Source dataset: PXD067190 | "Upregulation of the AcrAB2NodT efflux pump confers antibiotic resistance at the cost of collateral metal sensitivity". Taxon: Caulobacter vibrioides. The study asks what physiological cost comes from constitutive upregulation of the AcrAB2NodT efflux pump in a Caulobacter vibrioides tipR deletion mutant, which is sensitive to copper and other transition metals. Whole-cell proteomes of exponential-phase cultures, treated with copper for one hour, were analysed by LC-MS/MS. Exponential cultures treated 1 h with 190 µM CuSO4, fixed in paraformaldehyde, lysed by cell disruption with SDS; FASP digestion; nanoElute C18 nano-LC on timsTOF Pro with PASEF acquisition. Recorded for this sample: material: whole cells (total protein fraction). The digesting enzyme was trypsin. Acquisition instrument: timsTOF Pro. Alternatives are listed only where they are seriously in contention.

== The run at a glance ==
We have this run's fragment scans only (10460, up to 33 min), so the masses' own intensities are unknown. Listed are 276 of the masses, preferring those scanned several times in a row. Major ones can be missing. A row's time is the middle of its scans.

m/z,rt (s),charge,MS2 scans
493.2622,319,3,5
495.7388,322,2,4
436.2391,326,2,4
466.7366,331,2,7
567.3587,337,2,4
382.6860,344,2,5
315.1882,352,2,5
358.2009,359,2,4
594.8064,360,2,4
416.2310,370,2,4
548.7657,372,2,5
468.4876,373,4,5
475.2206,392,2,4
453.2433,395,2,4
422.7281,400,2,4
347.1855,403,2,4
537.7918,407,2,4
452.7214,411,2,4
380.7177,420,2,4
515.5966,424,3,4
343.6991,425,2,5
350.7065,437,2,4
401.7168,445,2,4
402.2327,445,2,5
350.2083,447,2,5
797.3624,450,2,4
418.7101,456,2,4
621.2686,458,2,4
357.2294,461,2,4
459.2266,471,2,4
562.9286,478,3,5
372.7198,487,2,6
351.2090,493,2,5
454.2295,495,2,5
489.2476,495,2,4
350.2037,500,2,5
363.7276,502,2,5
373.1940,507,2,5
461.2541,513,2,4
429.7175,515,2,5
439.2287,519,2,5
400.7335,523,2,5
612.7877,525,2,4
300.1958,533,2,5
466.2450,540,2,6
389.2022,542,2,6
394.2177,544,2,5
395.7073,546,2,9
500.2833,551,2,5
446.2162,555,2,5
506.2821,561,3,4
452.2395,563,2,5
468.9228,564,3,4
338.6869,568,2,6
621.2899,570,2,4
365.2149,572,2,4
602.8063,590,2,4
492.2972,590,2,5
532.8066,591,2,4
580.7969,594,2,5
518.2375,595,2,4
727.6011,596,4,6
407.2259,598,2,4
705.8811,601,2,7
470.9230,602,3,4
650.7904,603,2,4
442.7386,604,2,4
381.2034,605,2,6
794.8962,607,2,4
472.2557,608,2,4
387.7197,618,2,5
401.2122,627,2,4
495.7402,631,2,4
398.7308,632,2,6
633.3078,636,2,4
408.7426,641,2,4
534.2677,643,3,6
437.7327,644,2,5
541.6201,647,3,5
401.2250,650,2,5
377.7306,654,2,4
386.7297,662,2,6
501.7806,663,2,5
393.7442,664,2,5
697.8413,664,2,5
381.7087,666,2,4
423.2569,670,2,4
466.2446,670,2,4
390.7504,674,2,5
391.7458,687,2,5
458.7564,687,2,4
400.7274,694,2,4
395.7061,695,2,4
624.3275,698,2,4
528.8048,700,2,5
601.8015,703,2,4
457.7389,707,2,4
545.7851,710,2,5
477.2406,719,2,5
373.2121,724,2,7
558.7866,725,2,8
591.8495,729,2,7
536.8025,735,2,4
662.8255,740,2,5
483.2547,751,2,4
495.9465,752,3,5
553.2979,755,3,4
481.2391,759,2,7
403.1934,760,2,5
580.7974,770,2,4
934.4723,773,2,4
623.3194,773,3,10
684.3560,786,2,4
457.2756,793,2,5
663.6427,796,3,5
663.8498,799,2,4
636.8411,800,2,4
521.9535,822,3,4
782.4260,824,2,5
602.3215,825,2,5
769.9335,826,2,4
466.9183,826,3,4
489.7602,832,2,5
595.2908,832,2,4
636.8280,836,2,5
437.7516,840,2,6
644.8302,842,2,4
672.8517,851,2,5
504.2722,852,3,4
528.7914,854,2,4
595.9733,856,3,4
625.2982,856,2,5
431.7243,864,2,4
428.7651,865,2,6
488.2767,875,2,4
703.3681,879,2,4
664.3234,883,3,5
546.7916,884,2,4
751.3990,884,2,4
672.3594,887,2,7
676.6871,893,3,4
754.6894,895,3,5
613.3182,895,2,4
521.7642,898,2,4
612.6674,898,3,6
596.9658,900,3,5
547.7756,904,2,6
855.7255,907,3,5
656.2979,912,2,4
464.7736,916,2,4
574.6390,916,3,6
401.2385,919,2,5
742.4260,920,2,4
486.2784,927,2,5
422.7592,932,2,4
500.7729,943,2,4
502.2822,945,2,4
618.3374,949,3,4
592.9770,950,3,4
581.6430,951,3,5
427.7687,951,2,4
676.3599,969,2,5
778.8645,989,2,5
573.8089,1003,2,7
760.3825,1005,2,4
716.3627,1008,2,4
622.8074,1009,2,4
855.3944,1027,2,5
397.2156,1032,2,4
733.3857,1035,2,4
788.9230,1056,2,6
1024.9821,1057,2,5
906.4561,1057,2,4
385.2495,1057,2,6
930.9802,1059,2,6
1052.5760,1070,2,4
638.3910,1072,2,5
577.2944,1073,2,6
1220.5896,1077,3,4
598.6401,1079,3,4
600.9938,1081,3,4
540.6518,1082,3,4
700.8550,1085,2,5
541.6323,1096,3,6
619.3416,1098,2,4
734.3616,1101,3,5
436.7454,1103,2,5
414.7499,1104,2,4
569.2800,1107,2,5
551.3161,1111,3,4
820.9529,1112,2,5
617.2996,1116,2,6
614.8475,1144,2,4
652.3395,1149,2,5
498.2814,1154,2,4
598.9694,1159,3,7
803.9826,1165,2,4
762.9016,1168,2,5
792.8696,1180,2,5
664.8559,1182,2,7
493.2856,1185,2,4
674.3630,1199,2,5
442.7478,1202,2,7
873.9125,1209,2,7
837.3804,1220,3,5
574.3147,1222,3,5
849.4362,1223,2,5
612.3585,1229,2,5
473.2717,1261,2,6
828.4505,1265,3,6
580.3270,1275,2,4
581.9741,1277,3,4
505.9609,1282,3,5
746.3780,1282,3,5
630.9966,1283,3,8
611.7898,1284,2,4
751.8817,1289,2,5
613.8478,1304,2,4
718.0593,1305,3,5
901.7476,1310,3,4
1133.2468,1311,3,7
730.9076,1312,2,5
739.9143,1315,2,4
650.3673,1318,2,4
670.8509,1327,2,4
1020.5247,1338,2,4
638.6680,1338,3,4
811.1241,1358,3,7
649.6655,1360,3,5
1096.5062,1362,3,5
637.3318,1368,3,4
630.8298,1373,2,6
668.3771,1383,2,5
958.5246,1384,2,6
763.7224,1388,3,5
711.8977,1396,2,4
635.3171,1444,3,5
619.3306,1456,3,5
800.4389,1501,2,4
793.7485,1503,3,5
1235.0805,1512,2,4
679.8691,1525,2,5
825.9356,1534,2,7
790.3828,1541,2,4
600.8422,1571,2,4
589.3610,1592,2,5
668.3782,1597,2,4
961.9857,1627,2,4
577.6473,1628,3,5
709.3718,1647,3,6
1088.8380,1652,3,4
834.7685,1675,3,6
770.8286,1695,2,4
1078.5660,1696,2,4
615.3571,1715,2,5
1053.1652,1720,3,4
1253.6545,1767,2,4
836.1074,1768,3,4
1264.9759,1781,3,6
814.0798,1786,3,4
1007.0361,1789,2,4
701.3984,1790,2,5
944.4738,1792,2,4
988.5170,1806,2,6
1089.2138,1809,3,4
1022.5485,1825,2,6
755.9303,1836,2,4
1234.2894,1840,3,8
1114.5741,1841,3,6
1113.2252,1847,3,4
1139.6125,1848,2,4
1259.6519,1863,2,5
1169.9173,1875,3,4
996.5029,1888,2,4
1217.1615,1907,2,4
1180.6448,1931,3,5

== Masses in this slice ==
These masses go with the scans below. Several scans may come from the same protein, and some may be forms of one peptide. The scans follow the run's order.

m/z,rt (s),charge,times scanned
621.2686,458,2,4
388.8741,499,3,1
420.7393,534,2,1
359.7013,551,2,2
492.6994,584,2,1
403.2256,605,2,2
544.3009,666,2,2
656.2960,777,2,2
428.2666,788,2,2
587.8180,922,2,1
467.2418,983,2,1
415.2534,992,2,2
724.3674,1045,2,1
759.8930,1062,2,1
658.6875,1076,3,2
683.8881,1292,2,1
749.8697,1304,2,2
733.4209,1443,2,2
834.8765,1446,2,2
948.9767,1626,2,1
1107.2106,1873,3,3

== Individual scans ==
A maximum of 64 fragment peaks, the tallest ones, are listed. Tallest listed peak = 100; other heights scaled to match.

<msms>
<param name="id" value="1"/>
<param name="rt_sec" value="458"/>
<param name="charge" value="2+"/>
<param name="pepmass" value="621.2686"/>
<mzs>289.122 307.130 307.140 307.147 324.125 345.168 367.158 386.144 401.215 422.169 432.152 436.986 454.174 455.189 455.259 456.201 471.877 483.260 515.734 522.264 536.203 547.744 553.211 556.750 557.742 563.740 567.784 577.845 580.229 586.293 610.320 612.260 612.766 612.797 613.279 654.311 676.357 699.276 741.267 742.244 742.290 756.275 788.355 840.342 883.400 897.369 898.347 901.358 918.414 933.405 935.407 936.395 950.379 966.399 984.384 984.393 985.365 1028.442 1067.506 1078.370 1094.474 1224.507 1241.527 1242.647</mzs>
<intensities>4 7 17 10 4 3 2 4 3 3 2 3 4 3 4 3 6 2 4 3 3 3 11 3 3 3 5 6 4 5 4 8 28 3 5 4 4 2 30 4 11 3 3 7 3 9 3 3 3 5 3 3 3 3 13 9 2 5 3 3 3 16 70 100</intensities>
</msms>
Rank 1: EKSGVGMMDC[+57.0215]K
Assignment confidence: 99%
Protein: Elongation factor Ts (tsf, Q9A704)
Fragment annotation:
307.140  y2
345.168  b7++
422.169  y3
483.260  b5-H2O
547.744  y10-H2O++
553.211  y4
556.750  y10++
612.260  precursor-H2O++
612.766  precursor-NH3++
741.267  y6
840.342  y7
897.369  y8
935.407  b9
966.399  y9-H2O
984.393  y9
1094.474  y10-H2O
1241.527  precursor

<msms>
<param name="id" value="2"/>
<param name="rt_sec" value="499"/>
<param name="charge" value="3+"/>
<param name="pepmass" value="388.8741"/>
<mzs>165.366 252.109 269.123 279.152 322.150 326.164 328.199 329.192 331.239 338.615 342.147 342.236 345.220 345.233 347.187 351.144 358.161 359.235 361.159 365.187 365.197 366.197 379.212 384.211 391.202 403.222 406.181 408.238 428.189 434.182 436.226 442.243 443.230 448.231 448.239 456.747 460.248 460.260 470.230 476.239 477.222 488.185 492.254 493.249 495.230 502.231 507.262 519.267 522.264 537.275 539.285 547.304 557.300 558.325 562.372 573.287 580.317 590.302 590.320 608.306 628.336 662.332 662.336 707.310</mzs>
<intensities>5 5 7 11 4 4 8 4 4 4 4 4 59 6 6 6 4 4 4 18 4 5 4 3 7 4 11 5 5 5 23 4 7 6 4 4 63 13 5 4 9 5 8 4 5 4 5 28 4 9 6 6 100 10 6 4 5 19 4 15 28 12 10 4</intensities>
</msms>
Rank 1: IHNATAPDLGR
Assignment confidence: 99%
Protein: Elongation factor Ts (tsf, Q9A704)
Fragment annotation:
252.109  internal HN
279.152  y5++
328.199  y3-NH3
345.220  y3
347.187  b3-H2O
365.197  b3
436.226  b4
442.243  y4-H2O
443.230  y4-NH3
460.248  y4
519.267  b5-H2O
537.275  b5
539.285  y5-H2O
557.300  y5
580.317  a6
590.302  b6-H2O
608.306  b6
628.336  y6

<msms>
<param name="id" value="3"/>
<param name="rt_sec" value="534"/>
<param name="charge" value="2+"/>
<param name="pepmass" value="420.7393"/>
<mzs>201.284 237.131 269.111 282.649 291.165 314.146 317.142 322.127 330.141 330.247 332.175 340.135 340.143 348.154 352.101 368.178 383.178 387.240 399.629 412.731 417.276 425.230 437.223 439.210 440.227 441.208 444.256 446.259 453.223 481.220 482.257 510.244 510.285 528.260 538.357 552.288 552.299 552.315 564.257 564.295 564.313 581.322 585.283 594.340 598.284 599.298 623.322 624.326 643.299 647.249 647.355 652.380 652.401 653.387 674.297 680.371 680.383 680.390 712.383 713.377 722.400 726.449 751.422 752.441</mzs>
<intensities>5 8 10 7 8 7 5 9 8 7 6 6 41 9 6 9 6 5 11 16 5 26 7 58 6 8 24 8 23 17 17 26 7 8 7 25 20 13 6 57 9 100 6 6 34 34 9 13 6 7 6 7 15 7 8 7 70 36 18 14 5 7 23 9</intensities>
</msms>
Rank 1: KIAMHVAA
Assignment confidence: 99%
Protein: Elongation factor Ts (tsf, Q9A704)
Fragment annotation:
282.649  b5-NH3++
291.165  b5++
340.143  internal AMH
368.178  internal MHV
439.210  internal AMHV
528.260  y5
564.295  b5-NH3
581.322  b5
599.298  y6
680.390  b6
712.383  y7
751.422  b7

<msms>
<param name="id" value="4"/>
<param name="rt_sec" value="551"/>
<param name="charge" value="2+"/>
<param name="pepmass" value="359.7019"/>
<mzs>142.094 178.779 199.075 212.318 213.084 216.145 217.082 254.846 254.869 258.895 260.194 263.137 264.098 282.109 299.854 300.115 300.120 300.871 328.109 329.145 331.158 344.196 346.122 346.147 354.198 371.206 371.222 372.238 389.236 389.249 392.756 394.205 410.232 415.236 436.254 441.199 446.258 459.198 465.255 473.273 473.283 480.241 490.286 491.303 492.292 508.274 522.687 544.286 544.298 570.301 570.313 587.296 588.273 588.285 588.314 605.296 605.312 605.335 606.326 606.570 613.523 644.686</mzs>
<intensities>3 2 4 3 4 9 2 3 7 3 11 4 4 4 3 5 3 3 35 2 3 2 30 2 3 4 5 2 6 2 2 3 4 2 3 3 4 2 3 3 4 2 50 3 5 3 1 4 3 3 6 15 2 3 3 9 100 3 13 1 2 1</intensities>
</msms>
Rank 1: LDSLLSA
Assignment confidence: 55%
Protein: Glutaredoxin (B7Z12_11095, A0A258D5T2), if the peptide is right
Fragment annotation:
490.286  y5
587.296  y6-H2O
605.312  y6

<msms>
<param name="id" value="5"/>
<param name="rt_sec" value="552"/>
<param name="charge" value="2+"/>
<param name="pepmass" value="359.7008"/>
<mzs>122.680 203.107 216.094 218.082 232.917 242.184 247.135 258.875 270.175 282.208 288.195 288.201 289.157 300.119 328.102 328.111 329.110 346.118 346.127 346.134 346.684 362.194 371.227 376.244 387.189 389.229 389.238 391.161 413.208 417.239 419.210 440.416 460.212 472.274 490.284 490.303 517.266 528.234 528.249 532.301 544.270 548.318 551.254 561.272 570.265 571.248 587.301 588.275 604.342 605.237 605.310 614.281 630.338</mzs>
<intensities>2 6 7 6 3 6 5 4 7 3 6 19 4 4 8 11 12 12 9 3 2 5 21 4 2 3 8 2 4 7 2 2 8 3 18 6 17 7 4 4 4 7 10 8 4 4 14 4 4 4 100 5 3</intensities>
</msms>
Rank 1: LDSLLSA
Assignment confidence: 80%
Protein: Glutaredoxin (B7Z12_11095, A0A258D5T2), if the peptide is right
Fragment annotation:
472.274  y5-H2O
490.284  y5
587.301  y6-H2O
605.310  y6

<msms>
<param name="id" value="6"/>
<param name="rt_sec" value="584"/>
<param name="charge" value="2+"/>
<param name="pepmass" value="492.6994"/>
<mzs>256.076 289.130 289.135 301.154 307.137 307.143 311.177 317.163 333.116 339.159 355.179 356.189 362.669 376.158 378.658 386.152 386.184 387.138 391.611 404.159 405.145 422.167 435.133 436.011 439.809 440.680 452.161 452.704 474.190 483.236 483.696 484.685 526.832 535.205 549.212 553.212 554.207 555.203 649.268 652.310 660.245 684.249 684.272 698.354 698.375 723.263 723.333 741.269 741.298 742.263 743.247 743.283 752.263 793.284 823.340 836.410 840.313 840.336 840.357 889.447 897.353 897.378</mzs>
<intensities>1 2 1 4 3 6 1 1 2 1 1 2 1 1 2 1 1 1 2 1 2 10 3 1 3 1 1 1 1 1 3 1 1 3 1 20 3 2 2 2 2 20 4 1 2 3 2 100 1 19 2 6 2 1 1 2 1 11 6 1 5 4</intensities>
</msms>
Compared with scan 1, the neutral mass is about 257.14 Da lighter. Recurring here: that scan's y2, y3, y4, y6, y7 and y8.
Rank 1: SGVGMMDC[+57.0215]K
Assignment confidence: 99%
Protein: Elongation factor Ts (tsf, Q9A704)
Fragment annotation:
289.130  y2-H2O
301.154  b4
307.143  y2
404.159  y3-H2O
405.145  y3-NH3
422.167  y3
435.133  internal GMMD
483.696  precursor-H2O++
535.205  y4-H2O
553.212  y4
660.245  b7-H2O
684.249  y5
723.263  y6-H2O
741.269  y6
840.336  y7
897.353  y8

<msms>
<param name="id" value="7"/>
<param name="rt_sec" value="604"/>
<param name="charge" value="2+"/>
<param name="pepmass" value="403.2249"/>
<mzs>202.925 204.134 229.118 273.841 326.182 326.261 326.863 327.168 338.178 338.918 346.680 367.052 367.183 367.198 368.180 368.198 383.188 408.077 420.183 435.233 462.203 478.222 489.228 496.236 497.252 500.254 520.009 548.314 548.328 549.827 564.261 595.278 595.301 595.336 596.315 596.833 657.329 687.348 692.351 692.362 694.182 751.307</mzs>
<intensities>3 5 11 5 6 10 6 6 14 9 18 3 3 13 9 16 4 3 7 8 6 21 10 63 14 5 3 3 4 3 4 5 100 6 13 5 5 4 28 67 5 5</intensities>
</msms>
Rank 1: LDM[+15.9949]LLGK
Assignment confidence: 35%
Protein: DUF721 domain-containing protein (CA606_13480, A0A290MMF1), if the peptide is right
Fragment annotation:
204.134  y2
229.118  b2
338.178  y6-NH3++
346.680  y6++
489.228  b4
692.362  y6

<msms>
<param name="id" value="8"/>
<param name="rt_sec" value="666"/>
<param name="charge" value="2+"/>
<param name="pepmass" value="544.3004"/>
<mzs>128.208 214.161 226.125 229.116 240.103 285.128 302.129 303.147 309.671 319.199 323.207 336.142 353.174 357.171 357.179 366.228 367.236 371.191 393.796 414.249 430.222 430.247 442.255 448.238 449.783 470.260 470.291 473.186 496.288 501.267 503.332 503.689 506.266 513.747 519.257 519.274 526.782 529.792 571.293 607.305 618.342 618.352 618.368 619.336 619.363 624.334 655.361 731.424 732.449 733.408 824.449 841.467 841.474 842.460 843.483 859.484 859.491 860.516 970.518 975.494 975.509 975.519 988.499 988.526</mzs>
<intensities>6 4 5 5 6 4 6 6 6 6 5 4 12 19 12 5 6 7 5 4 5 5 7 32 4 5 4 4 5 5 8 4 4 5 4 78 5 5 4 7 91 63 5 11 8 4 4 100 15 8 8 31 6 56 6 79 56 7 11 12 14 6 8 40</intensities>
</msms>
Rank 1: VEQLVAETAK
Assignment confidence: 99%
Protein: Elongation factor Ts (tsf, Q9A704)
Fragment annotation:
229.116  b2
309.671  y6++
319.199  y3
357.179  b3
371.191  internal EQL
430.222  y4-H2O
430.247  y8++
448.238  y4
470.260  b4
501.267  y5-H2O
519.274  y5
618.342  y6
731.424  y7
841.474  y8-H2O
842.460  y8-NH3
859.491  y8
970.518  y9-H2O
988.526  y9

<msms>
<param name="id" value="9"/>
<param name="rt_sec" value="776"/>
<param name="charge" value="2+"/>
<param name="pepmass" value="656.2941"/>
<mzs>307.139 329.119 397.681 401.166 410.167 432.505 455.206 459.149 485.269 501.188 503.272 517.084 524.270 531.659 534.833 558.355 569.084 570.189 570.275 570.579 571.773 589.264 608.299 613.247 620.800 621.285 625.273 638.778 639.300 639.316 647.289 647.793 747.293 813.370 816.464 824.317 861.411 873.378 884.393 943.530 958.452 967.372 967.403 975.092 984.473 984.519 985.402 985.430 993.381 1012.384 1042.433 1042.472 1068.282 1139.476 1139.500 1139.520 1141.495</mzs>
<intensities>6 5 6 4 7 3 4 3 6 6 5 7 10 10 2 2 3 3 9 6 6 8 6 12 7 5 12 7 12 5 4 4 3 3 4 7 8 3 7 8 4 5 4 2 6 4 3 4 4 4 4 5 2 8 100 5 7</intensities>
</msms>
Rank 1: ATPGSQMDETFK
Assignment confidence: 90%
Protein: Protoporphyrinogen IX oxidase (CA606_15405, A0A290MNE2)
Fragment annotation:
524.270  y4
621.285  y5-H2O
639.300  y5
647.289  precursor-H2O++
647.793  precursor-NH3++
967.403  y8-H2O
985.430  y8
1042.433  y9
1139.500  y10

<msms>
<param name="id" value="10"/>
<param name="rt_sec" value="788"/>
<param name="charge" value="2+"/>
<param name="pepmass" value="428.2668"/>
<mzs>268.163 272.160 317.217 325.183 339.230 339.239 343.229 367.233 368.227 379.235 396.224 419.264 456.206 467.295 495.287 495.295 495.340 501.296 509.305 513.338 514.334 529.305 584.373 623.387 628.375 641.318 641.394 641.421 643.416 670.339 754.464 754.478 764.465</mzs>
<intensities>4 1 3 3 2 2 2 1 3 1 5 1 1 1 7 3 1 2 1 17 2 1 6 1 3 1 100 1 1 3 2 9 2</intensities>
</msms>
Rank 1: TLGAPVAVK
Assignment confidence: 99%
Protein: Elongation factor Ts (tsf, Q9A704)
Fragment annotation:
268.163  internal APV
272.160  b3
317.217  y3
325.183  b4-H2O
367.233  internal PVAV
419.264  precursor-H2O++
513.338  y5
584.373  y6
641.394  y7
754.478  y8

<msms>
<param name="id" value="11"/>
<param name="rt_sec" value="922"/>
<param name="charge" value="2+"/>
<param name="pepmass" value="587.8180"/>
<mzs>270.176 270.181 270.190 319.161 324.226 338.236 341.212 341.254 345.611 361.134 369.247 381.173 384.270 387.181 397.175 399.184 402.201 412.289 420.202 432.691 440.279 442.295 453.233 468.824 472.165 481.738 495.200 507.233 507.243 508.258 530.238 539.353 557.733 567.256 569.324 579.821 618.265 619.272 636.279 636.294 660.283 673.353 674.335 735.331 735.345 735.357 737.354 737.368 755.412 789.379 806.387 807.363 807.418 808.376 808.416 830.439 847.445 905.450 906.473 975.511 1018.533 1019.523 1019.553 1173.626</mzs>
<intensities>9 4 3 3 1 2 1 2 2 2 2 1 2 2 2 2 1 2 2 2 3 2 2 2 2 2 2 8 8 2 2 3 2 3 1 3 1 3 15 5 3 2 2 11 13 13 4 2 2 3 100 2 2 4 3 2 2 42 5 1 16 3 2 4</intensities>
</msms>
Rank 1: GVLVAVESTGDK
Assignment confidence: 99%
Protein: Elongation factor Ts (tsf, Q9A704)
Fragment annotation:
270.181  b3
319.161  y3
341.254  a4
361.134  internal STGD
369.247  b4
402.201  y4-H2O
412.289  a5
420.202  y4
440.279  b5
453.233  y9++
507.243  y5
539.353  b6
618.265  y6-H2O
636.279  y6
735.357  y7
806.387  y8
905.450  y9
1018.533  y10

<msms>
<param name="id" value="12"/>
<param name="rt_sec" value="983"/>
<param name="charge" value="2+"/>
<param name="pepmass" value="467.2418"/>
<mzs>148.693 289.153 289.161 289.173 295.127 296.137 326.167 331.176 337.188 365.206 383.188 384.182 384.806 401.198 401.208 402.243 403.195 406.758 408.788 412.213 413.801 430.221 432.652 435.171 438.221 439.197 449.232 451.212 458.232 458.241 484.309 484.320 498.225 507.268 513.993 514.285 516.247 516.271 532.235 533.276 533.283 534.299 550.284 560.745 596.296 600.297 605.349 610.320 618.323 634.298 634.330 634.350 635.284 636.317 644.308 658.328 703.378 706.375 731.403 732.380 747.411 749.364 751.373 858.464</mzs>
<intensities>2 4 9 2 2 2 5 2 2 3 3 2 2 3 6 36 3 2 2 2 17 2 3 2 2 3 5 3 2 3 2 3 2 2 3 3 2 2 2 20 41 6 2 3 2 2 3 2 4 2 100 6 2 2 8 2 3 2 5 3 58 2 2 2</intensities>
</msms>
Rank 1: GELTMLGGR
Assignment confidence: 99%
Protein: Single-stranded DNA-binding protein (ssb, Q9A894)
Fragment annotation:
289.161  y3
365.206  y7-H2O++
383.188  b4-H2O
401.208  b4
402.243  y4
403.195  internal TMLG
430.221  y8-NH3++
458.241  precursor-H2O++
516.247  y5-NH3
532.235  b5
533.283  y5
634.330  y6
747.411  y7

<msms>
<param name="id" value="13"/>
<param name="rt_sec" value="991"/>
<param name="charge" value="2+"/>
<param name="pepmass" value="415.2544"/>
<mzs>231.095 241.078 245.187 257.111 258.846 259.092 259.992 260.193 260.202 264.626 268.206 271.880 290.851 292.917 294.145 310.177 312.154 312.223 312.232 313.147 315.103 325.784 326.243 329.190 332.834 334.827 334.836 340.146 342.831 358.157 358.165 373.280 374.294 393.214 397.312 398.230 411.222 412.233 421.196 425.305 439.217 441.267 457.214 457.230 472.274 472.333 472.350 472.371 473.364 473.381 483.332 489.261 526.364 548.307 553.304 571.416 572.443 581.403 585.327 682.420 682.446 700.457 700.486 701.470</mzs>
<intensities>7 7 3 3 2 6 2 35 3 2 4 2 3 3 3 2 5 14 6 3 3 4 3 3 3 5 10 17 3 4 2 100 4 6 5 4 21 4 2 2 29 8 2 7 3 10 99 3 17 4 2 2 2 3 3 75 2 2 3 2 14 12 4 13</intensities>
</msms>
Rank 1: EEVVLLK
Assignment confidence: 98%
Protein: Elongation factor Ts (tsf, Q9A704)
Fragment annotation:
231.095  a2
241.078  b2-H2O
259.092  b2
260.193  y2
326.243  internal VLL
340.146  b3-H2O
358.165  b3
373.280  y3
439.217  b4-H2O
441.267  internal EVVL
457.230  b4
472.350  y4
571.416  y5
682.446  y6-H2O
700.457  y6

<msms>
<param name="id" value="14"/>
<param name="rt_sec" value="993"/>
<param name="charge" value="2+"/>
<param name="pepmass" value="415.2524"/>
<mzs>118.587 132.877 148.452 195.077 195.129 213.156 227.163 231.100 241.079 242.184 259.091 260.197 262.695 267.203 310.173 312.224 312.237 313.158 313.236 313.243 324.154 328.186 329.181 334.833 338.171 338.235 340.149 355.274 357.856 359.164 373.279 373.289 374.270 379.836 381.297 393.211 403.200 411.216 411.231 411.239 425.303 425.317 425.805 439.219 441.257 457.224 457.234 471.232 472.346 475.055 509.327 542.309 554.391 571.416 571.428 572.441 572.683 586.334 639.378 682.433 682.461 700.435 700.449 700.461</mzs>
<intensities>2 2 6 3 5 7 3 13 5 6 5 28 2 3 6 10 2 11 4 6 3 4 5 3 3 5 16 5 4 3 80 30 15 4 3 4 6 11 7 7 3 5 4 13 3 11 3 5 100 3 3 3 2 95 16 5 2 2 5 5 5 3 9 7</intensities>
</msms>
Same precursor as scan 13 and at about the same time. The peaks in common include scan 13's b2, b4, y2, y3, y4, y5 and y6.
Rank 1: EEVVLLK
Assignment confidence: 99%
Protein: Elongation factor Ts (tsf, Q9A704)
Fragment annotation:
231.100  a2
241.079  b2-H2O
242.184  y2-H2O
259.091  b2
260.197  y2
310.173  internal EVV-H2O
312.224  internal VVL
328.186  internal EVV
340.149  b3-H2O
373.279  y3
439.219  b4-H2O
457.224  b4
472.346  y4
554.391  y5-NH3
571.416  y5
682.433  y6-H2O
700.461  y6

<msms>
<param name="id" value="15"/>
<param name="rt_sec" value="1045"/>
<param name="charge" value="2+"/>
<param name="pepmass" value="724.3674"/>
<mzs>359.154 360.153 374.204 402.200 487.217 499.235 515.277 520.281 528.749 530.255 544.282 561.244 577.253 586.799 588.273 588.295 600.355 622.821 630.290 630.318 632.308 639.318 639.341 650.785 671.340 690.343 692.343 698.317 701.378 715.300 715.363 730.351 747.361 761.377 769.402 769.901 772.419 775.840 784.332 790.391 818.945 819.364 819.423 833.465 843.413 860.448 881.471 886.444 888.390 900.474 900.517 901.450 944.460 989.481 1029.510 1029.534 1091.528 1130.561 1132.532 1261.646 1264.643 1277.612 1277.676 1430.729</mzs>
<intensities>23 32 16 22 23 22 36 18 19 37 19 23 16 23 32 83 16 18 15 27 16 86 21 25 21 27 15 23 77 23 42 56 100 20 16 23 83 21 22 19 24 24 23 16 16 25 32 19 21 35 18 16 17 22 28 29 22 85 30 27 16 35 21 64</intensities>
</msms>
Rank 1: AVFTEQALESGKPA
Assignment confidence: 90%
Protein: Elongation factor Ts (tsf, Q9A704)
Fragment annotation:
359.154  internal TEQ
530.255  b5-H2O
588.295  y6
630.318  y12-H2O++
639.318  y12++
671.340  b13-NH3++
701.378  y7
715.363  precursor-H2O++
747.361  b7
772.419  y8
843.413  b8-NH3
860.448  b8
900.474  y9
989.481  b9
1029.510  y10
1130.561  y11
1261.646  b12
1277.612  y12

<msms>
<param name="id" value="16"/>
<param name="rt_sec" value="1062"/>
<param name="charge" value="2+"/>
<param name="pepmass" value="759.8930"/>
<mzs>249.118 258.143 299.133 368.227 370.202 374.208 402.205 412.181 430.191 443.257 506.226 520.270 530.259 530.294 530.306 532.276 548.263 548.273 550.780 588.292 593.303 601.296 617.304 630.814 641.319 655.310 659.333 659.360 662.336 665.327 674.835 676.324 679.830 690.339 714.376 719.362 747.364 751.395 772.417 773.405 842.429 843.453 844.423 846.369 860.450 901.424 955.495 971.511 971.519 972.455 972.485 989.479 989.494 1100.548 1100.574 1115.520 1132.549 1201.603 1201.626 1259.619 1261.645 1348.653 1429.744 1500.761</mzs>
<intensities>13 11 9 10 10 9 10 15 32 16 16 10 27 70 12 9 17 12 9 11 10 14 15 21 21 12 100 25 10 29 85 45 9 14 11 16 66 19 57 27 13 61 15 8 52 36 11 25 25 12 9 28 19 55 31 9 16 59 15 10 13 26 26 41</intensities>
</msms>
Compared with scan 15, this peptide measures about 71.05 Da heavier. The peaks in common include scan 15's b7, b8, b9 and b12. Moved by the same mass: scan 15's y6 to 659.333 (y7 here), y7 to 772.417 (y8 here), y8 to 843.453 (y9 here), y9 to 971.519 (y10 here), y10 to 1100.548 (y11 here).
Rank 1: AVFTEQALESGKPAA
Assignment confidence: 99%
Protein: Elongation factor Ts (tsf, Q9A704)
Fragment annotation:
258.143  y3
368.227  y4-H2O
430.191  internal TEQA
443.257  y5
506.226  internal FTEQ
530.259  b5-H2O
530.294  y6
548.273  b5
550.780  y11++
601.296  y12++
641.319  y7-H2O
659.333  y7
674.835  y13++
676.324  b6
747.364  b7
751.395  precursor-NH3++
772.417  y8
842.429  b8-H2O
843.453  y9
860.450  b8
971.519  y10
972.455  b9-NH3
989.494  b9
1100.548  y11
1115.520  b11-H2O
1201.603  y12
1261.645  b12
1348.653  y13
1429.744  b14

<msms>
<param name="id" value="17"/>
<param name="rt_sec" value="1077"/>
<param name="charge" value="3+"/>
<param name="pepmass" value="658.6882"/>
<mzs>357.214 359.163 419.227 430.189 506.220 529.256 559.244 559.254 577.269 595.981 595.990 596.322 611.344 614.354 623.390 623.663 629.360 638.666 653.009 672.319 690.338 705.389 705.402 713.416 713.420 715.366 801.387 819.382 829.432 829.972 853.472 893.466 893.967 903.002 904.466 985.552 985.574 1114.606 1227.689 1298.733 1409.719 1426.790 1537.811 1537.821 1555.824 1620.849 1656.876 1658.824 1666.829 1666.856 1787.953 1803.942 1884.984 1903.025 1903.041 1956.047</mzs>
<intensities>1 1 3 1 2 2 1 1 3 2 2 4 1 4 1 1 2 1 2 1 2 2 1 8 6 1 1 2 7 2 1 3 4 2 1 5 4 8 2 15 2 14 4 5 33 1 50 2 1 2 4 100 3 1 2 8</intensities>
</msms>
Compared with scan 16, the neutral mass is about 455.27 Da heavier. Shifted by that mass: scan 16's y3 to 713.420 (y7 here), y6 to 985.574 (y10 here), y7 to 1114.606 (y11 here), y8 to 1227.689 (y12 here), y9 to 1298.733 (y13 here).
Rank 1: AVFTEQALESGKPAAVVEK
Assignment confidence: 99%
Protein: Elongation factor Ts (tsf, Q9A704)
Fragment annotation:
357.214  y7++
419.227  b4
614.354  y12++
653.009  precursor-NH3+++
705.389  y14-NH3++
713.420  y7
715.366  b14++
893.466  y17-H2O++
893.967  y17-NH3++
985.574  y10
1114.606  y11
1227.689  y12
1298.733  y13
1426.790  y14
1537.821  y15-H2O
1555.824  y15
1656.876  y16
1803.942  y17
1884.984  y18-H2O
1903.025  y18

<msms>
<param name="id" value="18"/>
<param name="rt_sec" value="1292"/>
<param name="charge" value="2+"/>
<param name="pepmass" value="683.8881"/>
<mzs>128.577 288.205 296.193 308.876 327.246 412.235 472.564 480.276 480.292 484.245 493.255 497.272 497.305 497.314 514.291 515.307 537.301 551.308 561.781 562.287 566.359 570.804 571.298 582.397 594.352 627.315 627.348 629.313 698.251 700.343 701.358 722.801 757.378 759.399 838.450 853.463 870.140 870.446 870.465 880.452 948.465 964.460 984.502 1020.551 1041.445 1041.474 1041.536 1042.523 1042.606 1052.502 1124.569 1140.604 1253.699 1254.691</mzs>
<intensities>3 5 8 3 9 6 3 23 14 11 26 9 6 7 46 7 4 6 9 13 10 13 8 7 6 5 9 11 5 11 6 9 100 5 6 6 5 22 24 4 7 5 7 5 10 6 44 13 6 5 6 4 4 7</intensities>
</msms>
Rank 1: ILVGNLGADPEIR
Assignment confidence: 99%
Protein: Single-stranded DNA-binding protein (ssb, Q9A894)
Fragment annotation:
288.205  y2
480.276  b5-NH3
484.245  y9-NH3++
497.272  y4-NH3
497.305  b5
514.291  y4
562.287  y11-NH3++
570.804  y11++
627.348  y12++
629.313  y5
757.378  y7
853.463  b9
870.465  y8
984.502  y9
1041.536  y10
1140.604  y11
1253.699  y12

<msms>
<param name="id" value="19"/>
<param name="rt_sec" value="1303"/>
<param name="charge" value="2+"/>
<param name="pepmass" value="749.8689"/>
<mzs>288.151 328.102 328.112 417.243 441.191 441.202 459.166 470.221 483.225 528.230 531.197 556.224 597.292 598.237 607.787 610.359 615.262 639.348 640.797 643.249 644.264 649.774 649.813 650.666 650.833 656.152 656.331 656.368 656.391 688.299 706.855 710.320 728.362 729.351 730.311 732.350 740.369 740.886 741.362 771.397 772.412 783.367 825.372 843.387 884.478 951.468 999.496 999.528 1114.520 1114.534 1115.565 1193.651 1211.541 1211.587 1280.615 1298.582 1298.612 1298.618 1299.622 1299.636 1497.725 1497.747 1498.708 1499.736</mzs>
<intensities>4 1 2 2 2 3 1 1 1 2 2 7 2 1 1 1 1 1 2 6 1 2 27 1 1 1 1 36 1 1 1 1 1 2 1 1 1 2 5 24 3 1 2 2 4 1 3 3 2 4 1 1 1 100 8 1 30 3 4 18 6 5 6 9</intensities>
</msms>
Rank 1: SLSPDDLDPAAIER
Assignment confidence: 99%
Protein: Elongation factor Ts (tsf, Q9A704)
Fragment annotation:
288.151  b3
328.112  internal PDD
417.243  y3
556.224  internal PDDLD
597.292  y11-H2O++
615.262  b6
639.348  y6-NH3
640.797  y12-H2O++
649.813  y12++
656.368  y6
741.362  precursor-NH3++
771.397  y7
825.372  b8-H2O
884.478  y8
999.496  y9
1114.534  y10
1211.587  y11
1280.615  y12-H2O
1298.618  y12
1299.622  y12 isotope

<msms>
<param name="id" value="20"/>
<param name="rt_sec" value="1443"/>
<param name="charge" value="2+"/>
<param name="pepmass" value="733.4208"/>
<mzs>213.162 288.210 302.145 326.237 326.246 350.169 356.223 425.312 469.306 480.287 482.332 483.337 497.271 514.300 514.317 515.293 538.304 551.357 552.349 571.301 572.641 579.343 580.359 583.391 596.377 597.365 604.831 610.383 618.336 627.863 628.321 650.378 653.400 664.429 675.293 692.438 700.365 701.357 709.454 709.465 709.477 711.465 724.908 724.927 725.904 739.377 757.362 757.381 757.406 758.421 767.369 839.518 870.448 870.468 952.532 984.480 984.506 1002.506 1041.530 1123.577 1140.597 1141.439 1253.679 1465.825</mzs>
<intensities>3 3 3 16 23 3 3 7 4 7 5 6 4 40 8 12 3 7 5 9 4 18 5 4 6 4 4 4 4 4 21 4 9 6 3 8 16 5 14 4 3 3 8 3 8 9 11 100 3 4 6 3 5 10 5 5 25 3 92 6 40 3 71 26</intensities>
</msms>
Compared with scan 18, the neutral mass is about 99.07 Da heavier. The peaks in common include scan 18's y4, y7, y8, y9, y10, y11 and y12. Moved by the same mass: that scan's b5 to 596.377 (b6 here), b9 to 952.532 (b10 here).
Rank 1: VILVGNLGADPEIR
Assignment confidence: 99%
Protein: Single-stranded DNA-binding protein (ssb, Q9A894)
Fragment annotation:
213.162  b2
326.246  b3
425.312  b4
482.332  b5
497.271  y4-NH3
514.300  y4
579.343  b6-NH3
596.377  b6
618.336  y12-H2O++
692.438  b7-NH3
700.365  y6
709.465  b7
724.908  precursor-NH3++
739.377  y7-H2O
757.381  y7
870.468  y8
952.532  b10
984.506  y9
1041.530  y10
1123.577  y11-NH3
1140.597  y11
1253.679  y12

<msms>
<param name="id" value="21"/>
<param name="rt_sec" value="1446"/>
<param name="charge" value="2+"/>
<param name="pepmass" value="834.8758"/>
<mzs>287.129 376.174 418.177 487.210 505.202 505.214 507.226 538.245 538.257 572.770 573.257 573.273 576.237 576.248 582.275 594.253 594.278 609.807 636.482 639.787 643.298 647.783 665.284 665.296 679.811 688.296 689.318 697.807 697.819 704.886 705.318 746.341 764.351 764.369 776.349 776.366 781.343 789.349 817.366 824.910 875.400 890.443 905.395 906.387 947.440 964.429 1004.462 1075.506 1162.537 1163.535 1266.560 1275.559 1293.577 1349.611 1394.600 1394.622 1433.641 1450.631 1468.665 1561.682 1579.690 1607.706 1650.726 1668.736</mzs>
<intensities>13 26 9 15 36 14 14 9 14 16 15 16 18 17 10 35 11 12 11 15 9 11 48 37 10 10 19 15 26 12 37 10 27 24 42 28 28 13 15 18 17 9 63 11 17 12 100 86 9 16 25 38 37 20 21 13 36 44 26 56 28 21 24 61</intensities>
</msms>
Rank 1: KQDDFAAEVASMTGQA
Assignment confidence: 99%
Protein: Elongation factor Ts (tsf, Q9A704)
Fragment annotation:
418.177  internal MTGQ
487.210  b4
507.226  y5
538.257  b10++
572.770  b11-H2O++
573.257  b11-NH3++
573.273  b11-H2O++ isotope
576.248  y6-H2O
594.253  y6
665.296  y7
688.296  b6-NH3
697.819  b13++
705.318  b6
746.341  y8-H2O
764.369  y8
776.366  b7
781.343  b15-H2O++
875.400  y9-H2O
905.395  b8
964.429  y10
1004.462  b9
1075.506  b10
1162.537  b11
1275.559  b12-H2O
1293.577  b12
1394.600  y14-H2O
1394.622  b13
1433.641  b14-H2O
1561.682  b15-H2O
1579.690  b15

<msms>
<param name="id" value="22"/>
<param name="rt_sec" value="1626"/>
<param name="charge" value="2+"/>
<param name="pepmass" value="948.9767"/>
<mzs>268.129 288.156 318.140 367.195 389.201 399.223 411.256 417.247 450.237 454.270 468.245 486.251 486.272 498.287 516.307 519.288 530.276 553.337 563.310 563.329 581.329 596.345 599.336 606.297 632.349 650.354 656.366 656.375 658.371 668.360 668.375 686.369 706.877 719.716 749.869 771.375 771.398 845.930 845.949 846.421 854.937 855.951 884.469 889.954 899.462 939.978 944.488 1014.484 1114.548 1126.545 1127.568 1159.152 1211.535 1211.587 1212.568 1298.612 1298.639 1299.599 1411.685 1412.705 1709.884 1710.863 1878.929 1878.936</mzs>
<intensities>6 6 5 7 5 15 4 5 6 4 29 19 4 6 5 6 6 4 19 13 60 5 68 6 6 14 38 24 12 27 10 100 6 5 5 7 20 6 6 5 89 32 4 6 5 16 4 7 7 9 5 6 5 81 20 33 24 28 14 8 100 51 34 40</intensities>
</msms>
Relative to scan 19, this peptide measures about 398.22 Da heavier. Recurring here: that scan's y3, y6, y7, y8, y10, y11 and y12. Moved by the same mass: scan 19's b3 to 686.369 (b7 here).
Rank 1: TSPLSLSPDDLDPAAIER
Assignment confidence: 99%
Protein: Elongation factor Ts (tsf, Q9A704)
Fragment annotation:
268.129  b3-H2O
288.156  internal SLS
399.223  b4
411.256  internal PLSL
417.247  y3
468.245  b5-H2O
486.251  b5
498.287  internal PLSLS
581.329  b6-H2O
599.336  b6
606.297  y11++
656.375  y6
658.371  a7
668.360  b7-H2O
686.369  b7
749.869  y14++
771.398  y7
845.930  y16-H2O++
846.421  y16-NH3++
854.937  y16++
884.469  y8
889.954  y17-NH3++
939.978  precursor-H2O++
1114.548  y10
1126.545  b11
1211.587  y11
1298.612  y12
1411.685  y13

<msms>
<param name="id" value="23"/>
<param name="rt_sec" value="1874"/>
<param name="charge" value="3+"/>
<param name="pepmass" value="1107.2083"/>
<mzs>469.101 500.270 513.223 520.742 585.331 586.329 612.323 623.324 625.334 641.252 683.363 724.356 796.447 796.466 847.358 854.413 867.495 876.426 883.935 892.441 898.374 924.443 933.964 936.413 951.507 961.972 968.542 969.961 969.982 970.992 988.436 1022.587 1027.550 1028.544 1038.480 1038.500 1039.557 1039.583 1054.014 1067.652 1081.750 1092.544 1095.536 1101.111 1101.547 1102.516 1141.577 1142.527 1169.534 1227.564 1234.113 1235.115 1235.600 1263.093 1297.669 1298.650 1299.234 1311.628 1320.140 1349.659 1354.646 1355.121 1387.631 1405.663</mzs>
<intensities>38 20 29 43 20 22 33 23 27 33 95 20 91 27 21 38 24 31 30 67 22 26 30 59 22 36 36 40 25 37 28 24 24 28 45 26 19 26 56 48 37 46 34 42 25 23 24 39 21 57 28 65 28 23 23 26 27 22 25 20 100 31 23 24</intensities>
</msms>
Rank 1: AAAEGLVAIATAEQGAGETATAVEVNAETDFVSR
Assignment confidence: 90%
Protein: Elongation factor Ts (tsf, Q9A704)
Fragment annotation:
623.324  y5
683.363  b8
724.356  y6
796.447  b9
867.495  b10
924.443  y8
968.542  b11
1038.480  y9
1039.583  b12
1101.547  precursor-NH3+++
1354.646  y27++

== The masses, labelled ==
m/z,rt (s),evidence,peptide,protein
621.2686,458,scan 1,EKSGVGMMDC[+57.0215]K,tsf
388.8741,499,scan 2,IHNATAPDLGR,tsf
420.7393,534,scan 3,KIAMHVAA,tsf
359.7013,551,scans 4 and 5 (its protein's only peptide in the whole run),LDSLLSA (uncertain),"Glutaredoxin (A0A258D5T2), if the peptide is right (rests on one peptide)"
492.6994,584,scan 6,SGVGMMDC[+57.0215]K,tsf
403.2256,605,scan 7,LDM[+15.9949]LLGK (only a guess),"DUF721 domain-containing protein (A0A290MMF1), if the peptide is right"
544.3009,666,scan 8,VEQLVAETAK,tsf
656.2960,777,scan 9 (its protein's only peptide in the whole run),ATPGSQMDETFK,Protoporphyrinogen IX oxidase (A0A290MNE2) (rests on one peptide)
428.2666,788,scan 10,TLGAPVAVK,tsf
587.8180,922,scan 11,GVLVAVESTGDK,tsf
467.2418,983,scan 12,GELTMLGGR,ssb
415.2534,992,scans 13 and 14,EEVVLLK,tsf
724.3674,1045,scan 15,AVFTEQALESGKPA,tsf
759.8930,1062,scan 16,AVFTEQALESGKPAA,tsf
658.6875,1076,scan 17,AVFTEQALESGKPAAVVEK,tsf
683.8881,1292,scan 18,ILVGNLGADPEIR,ssb
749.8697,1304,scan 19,SLSPDDLDPAAIER,tsf
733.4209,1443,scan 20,VILVGNLGADPEIR,ssb
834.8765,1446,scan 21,KQDDFAAEVASMTGQA,tsf
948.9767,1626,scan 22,TSPLSLSPDDLDPAAIER,tsf
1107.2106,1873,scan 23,AAAEGLVAIATAEQGAGETATAVEVNAETDFVSR,tsf

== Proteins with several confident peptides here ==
- Scans 1, 2, 3, 6, 8, 10, 11, 13, 14, 15, 16, 17, 19, 21, 22 and 23: 15 peptides of Elongation factor Ts (tsf, Q9A704). These scans cover residues 14-24, 56-89, 159-169, 171-182, 191-216, 219-237, 248-254, 265-283 and 297-312 of its 312 residues.
- Scans 12, 18 and 20: 3 peptides of Single-stranded DNA-binding protein (ssb, Q9A894). These scans cover residues 8-21 and 109-117 of its 167 residues.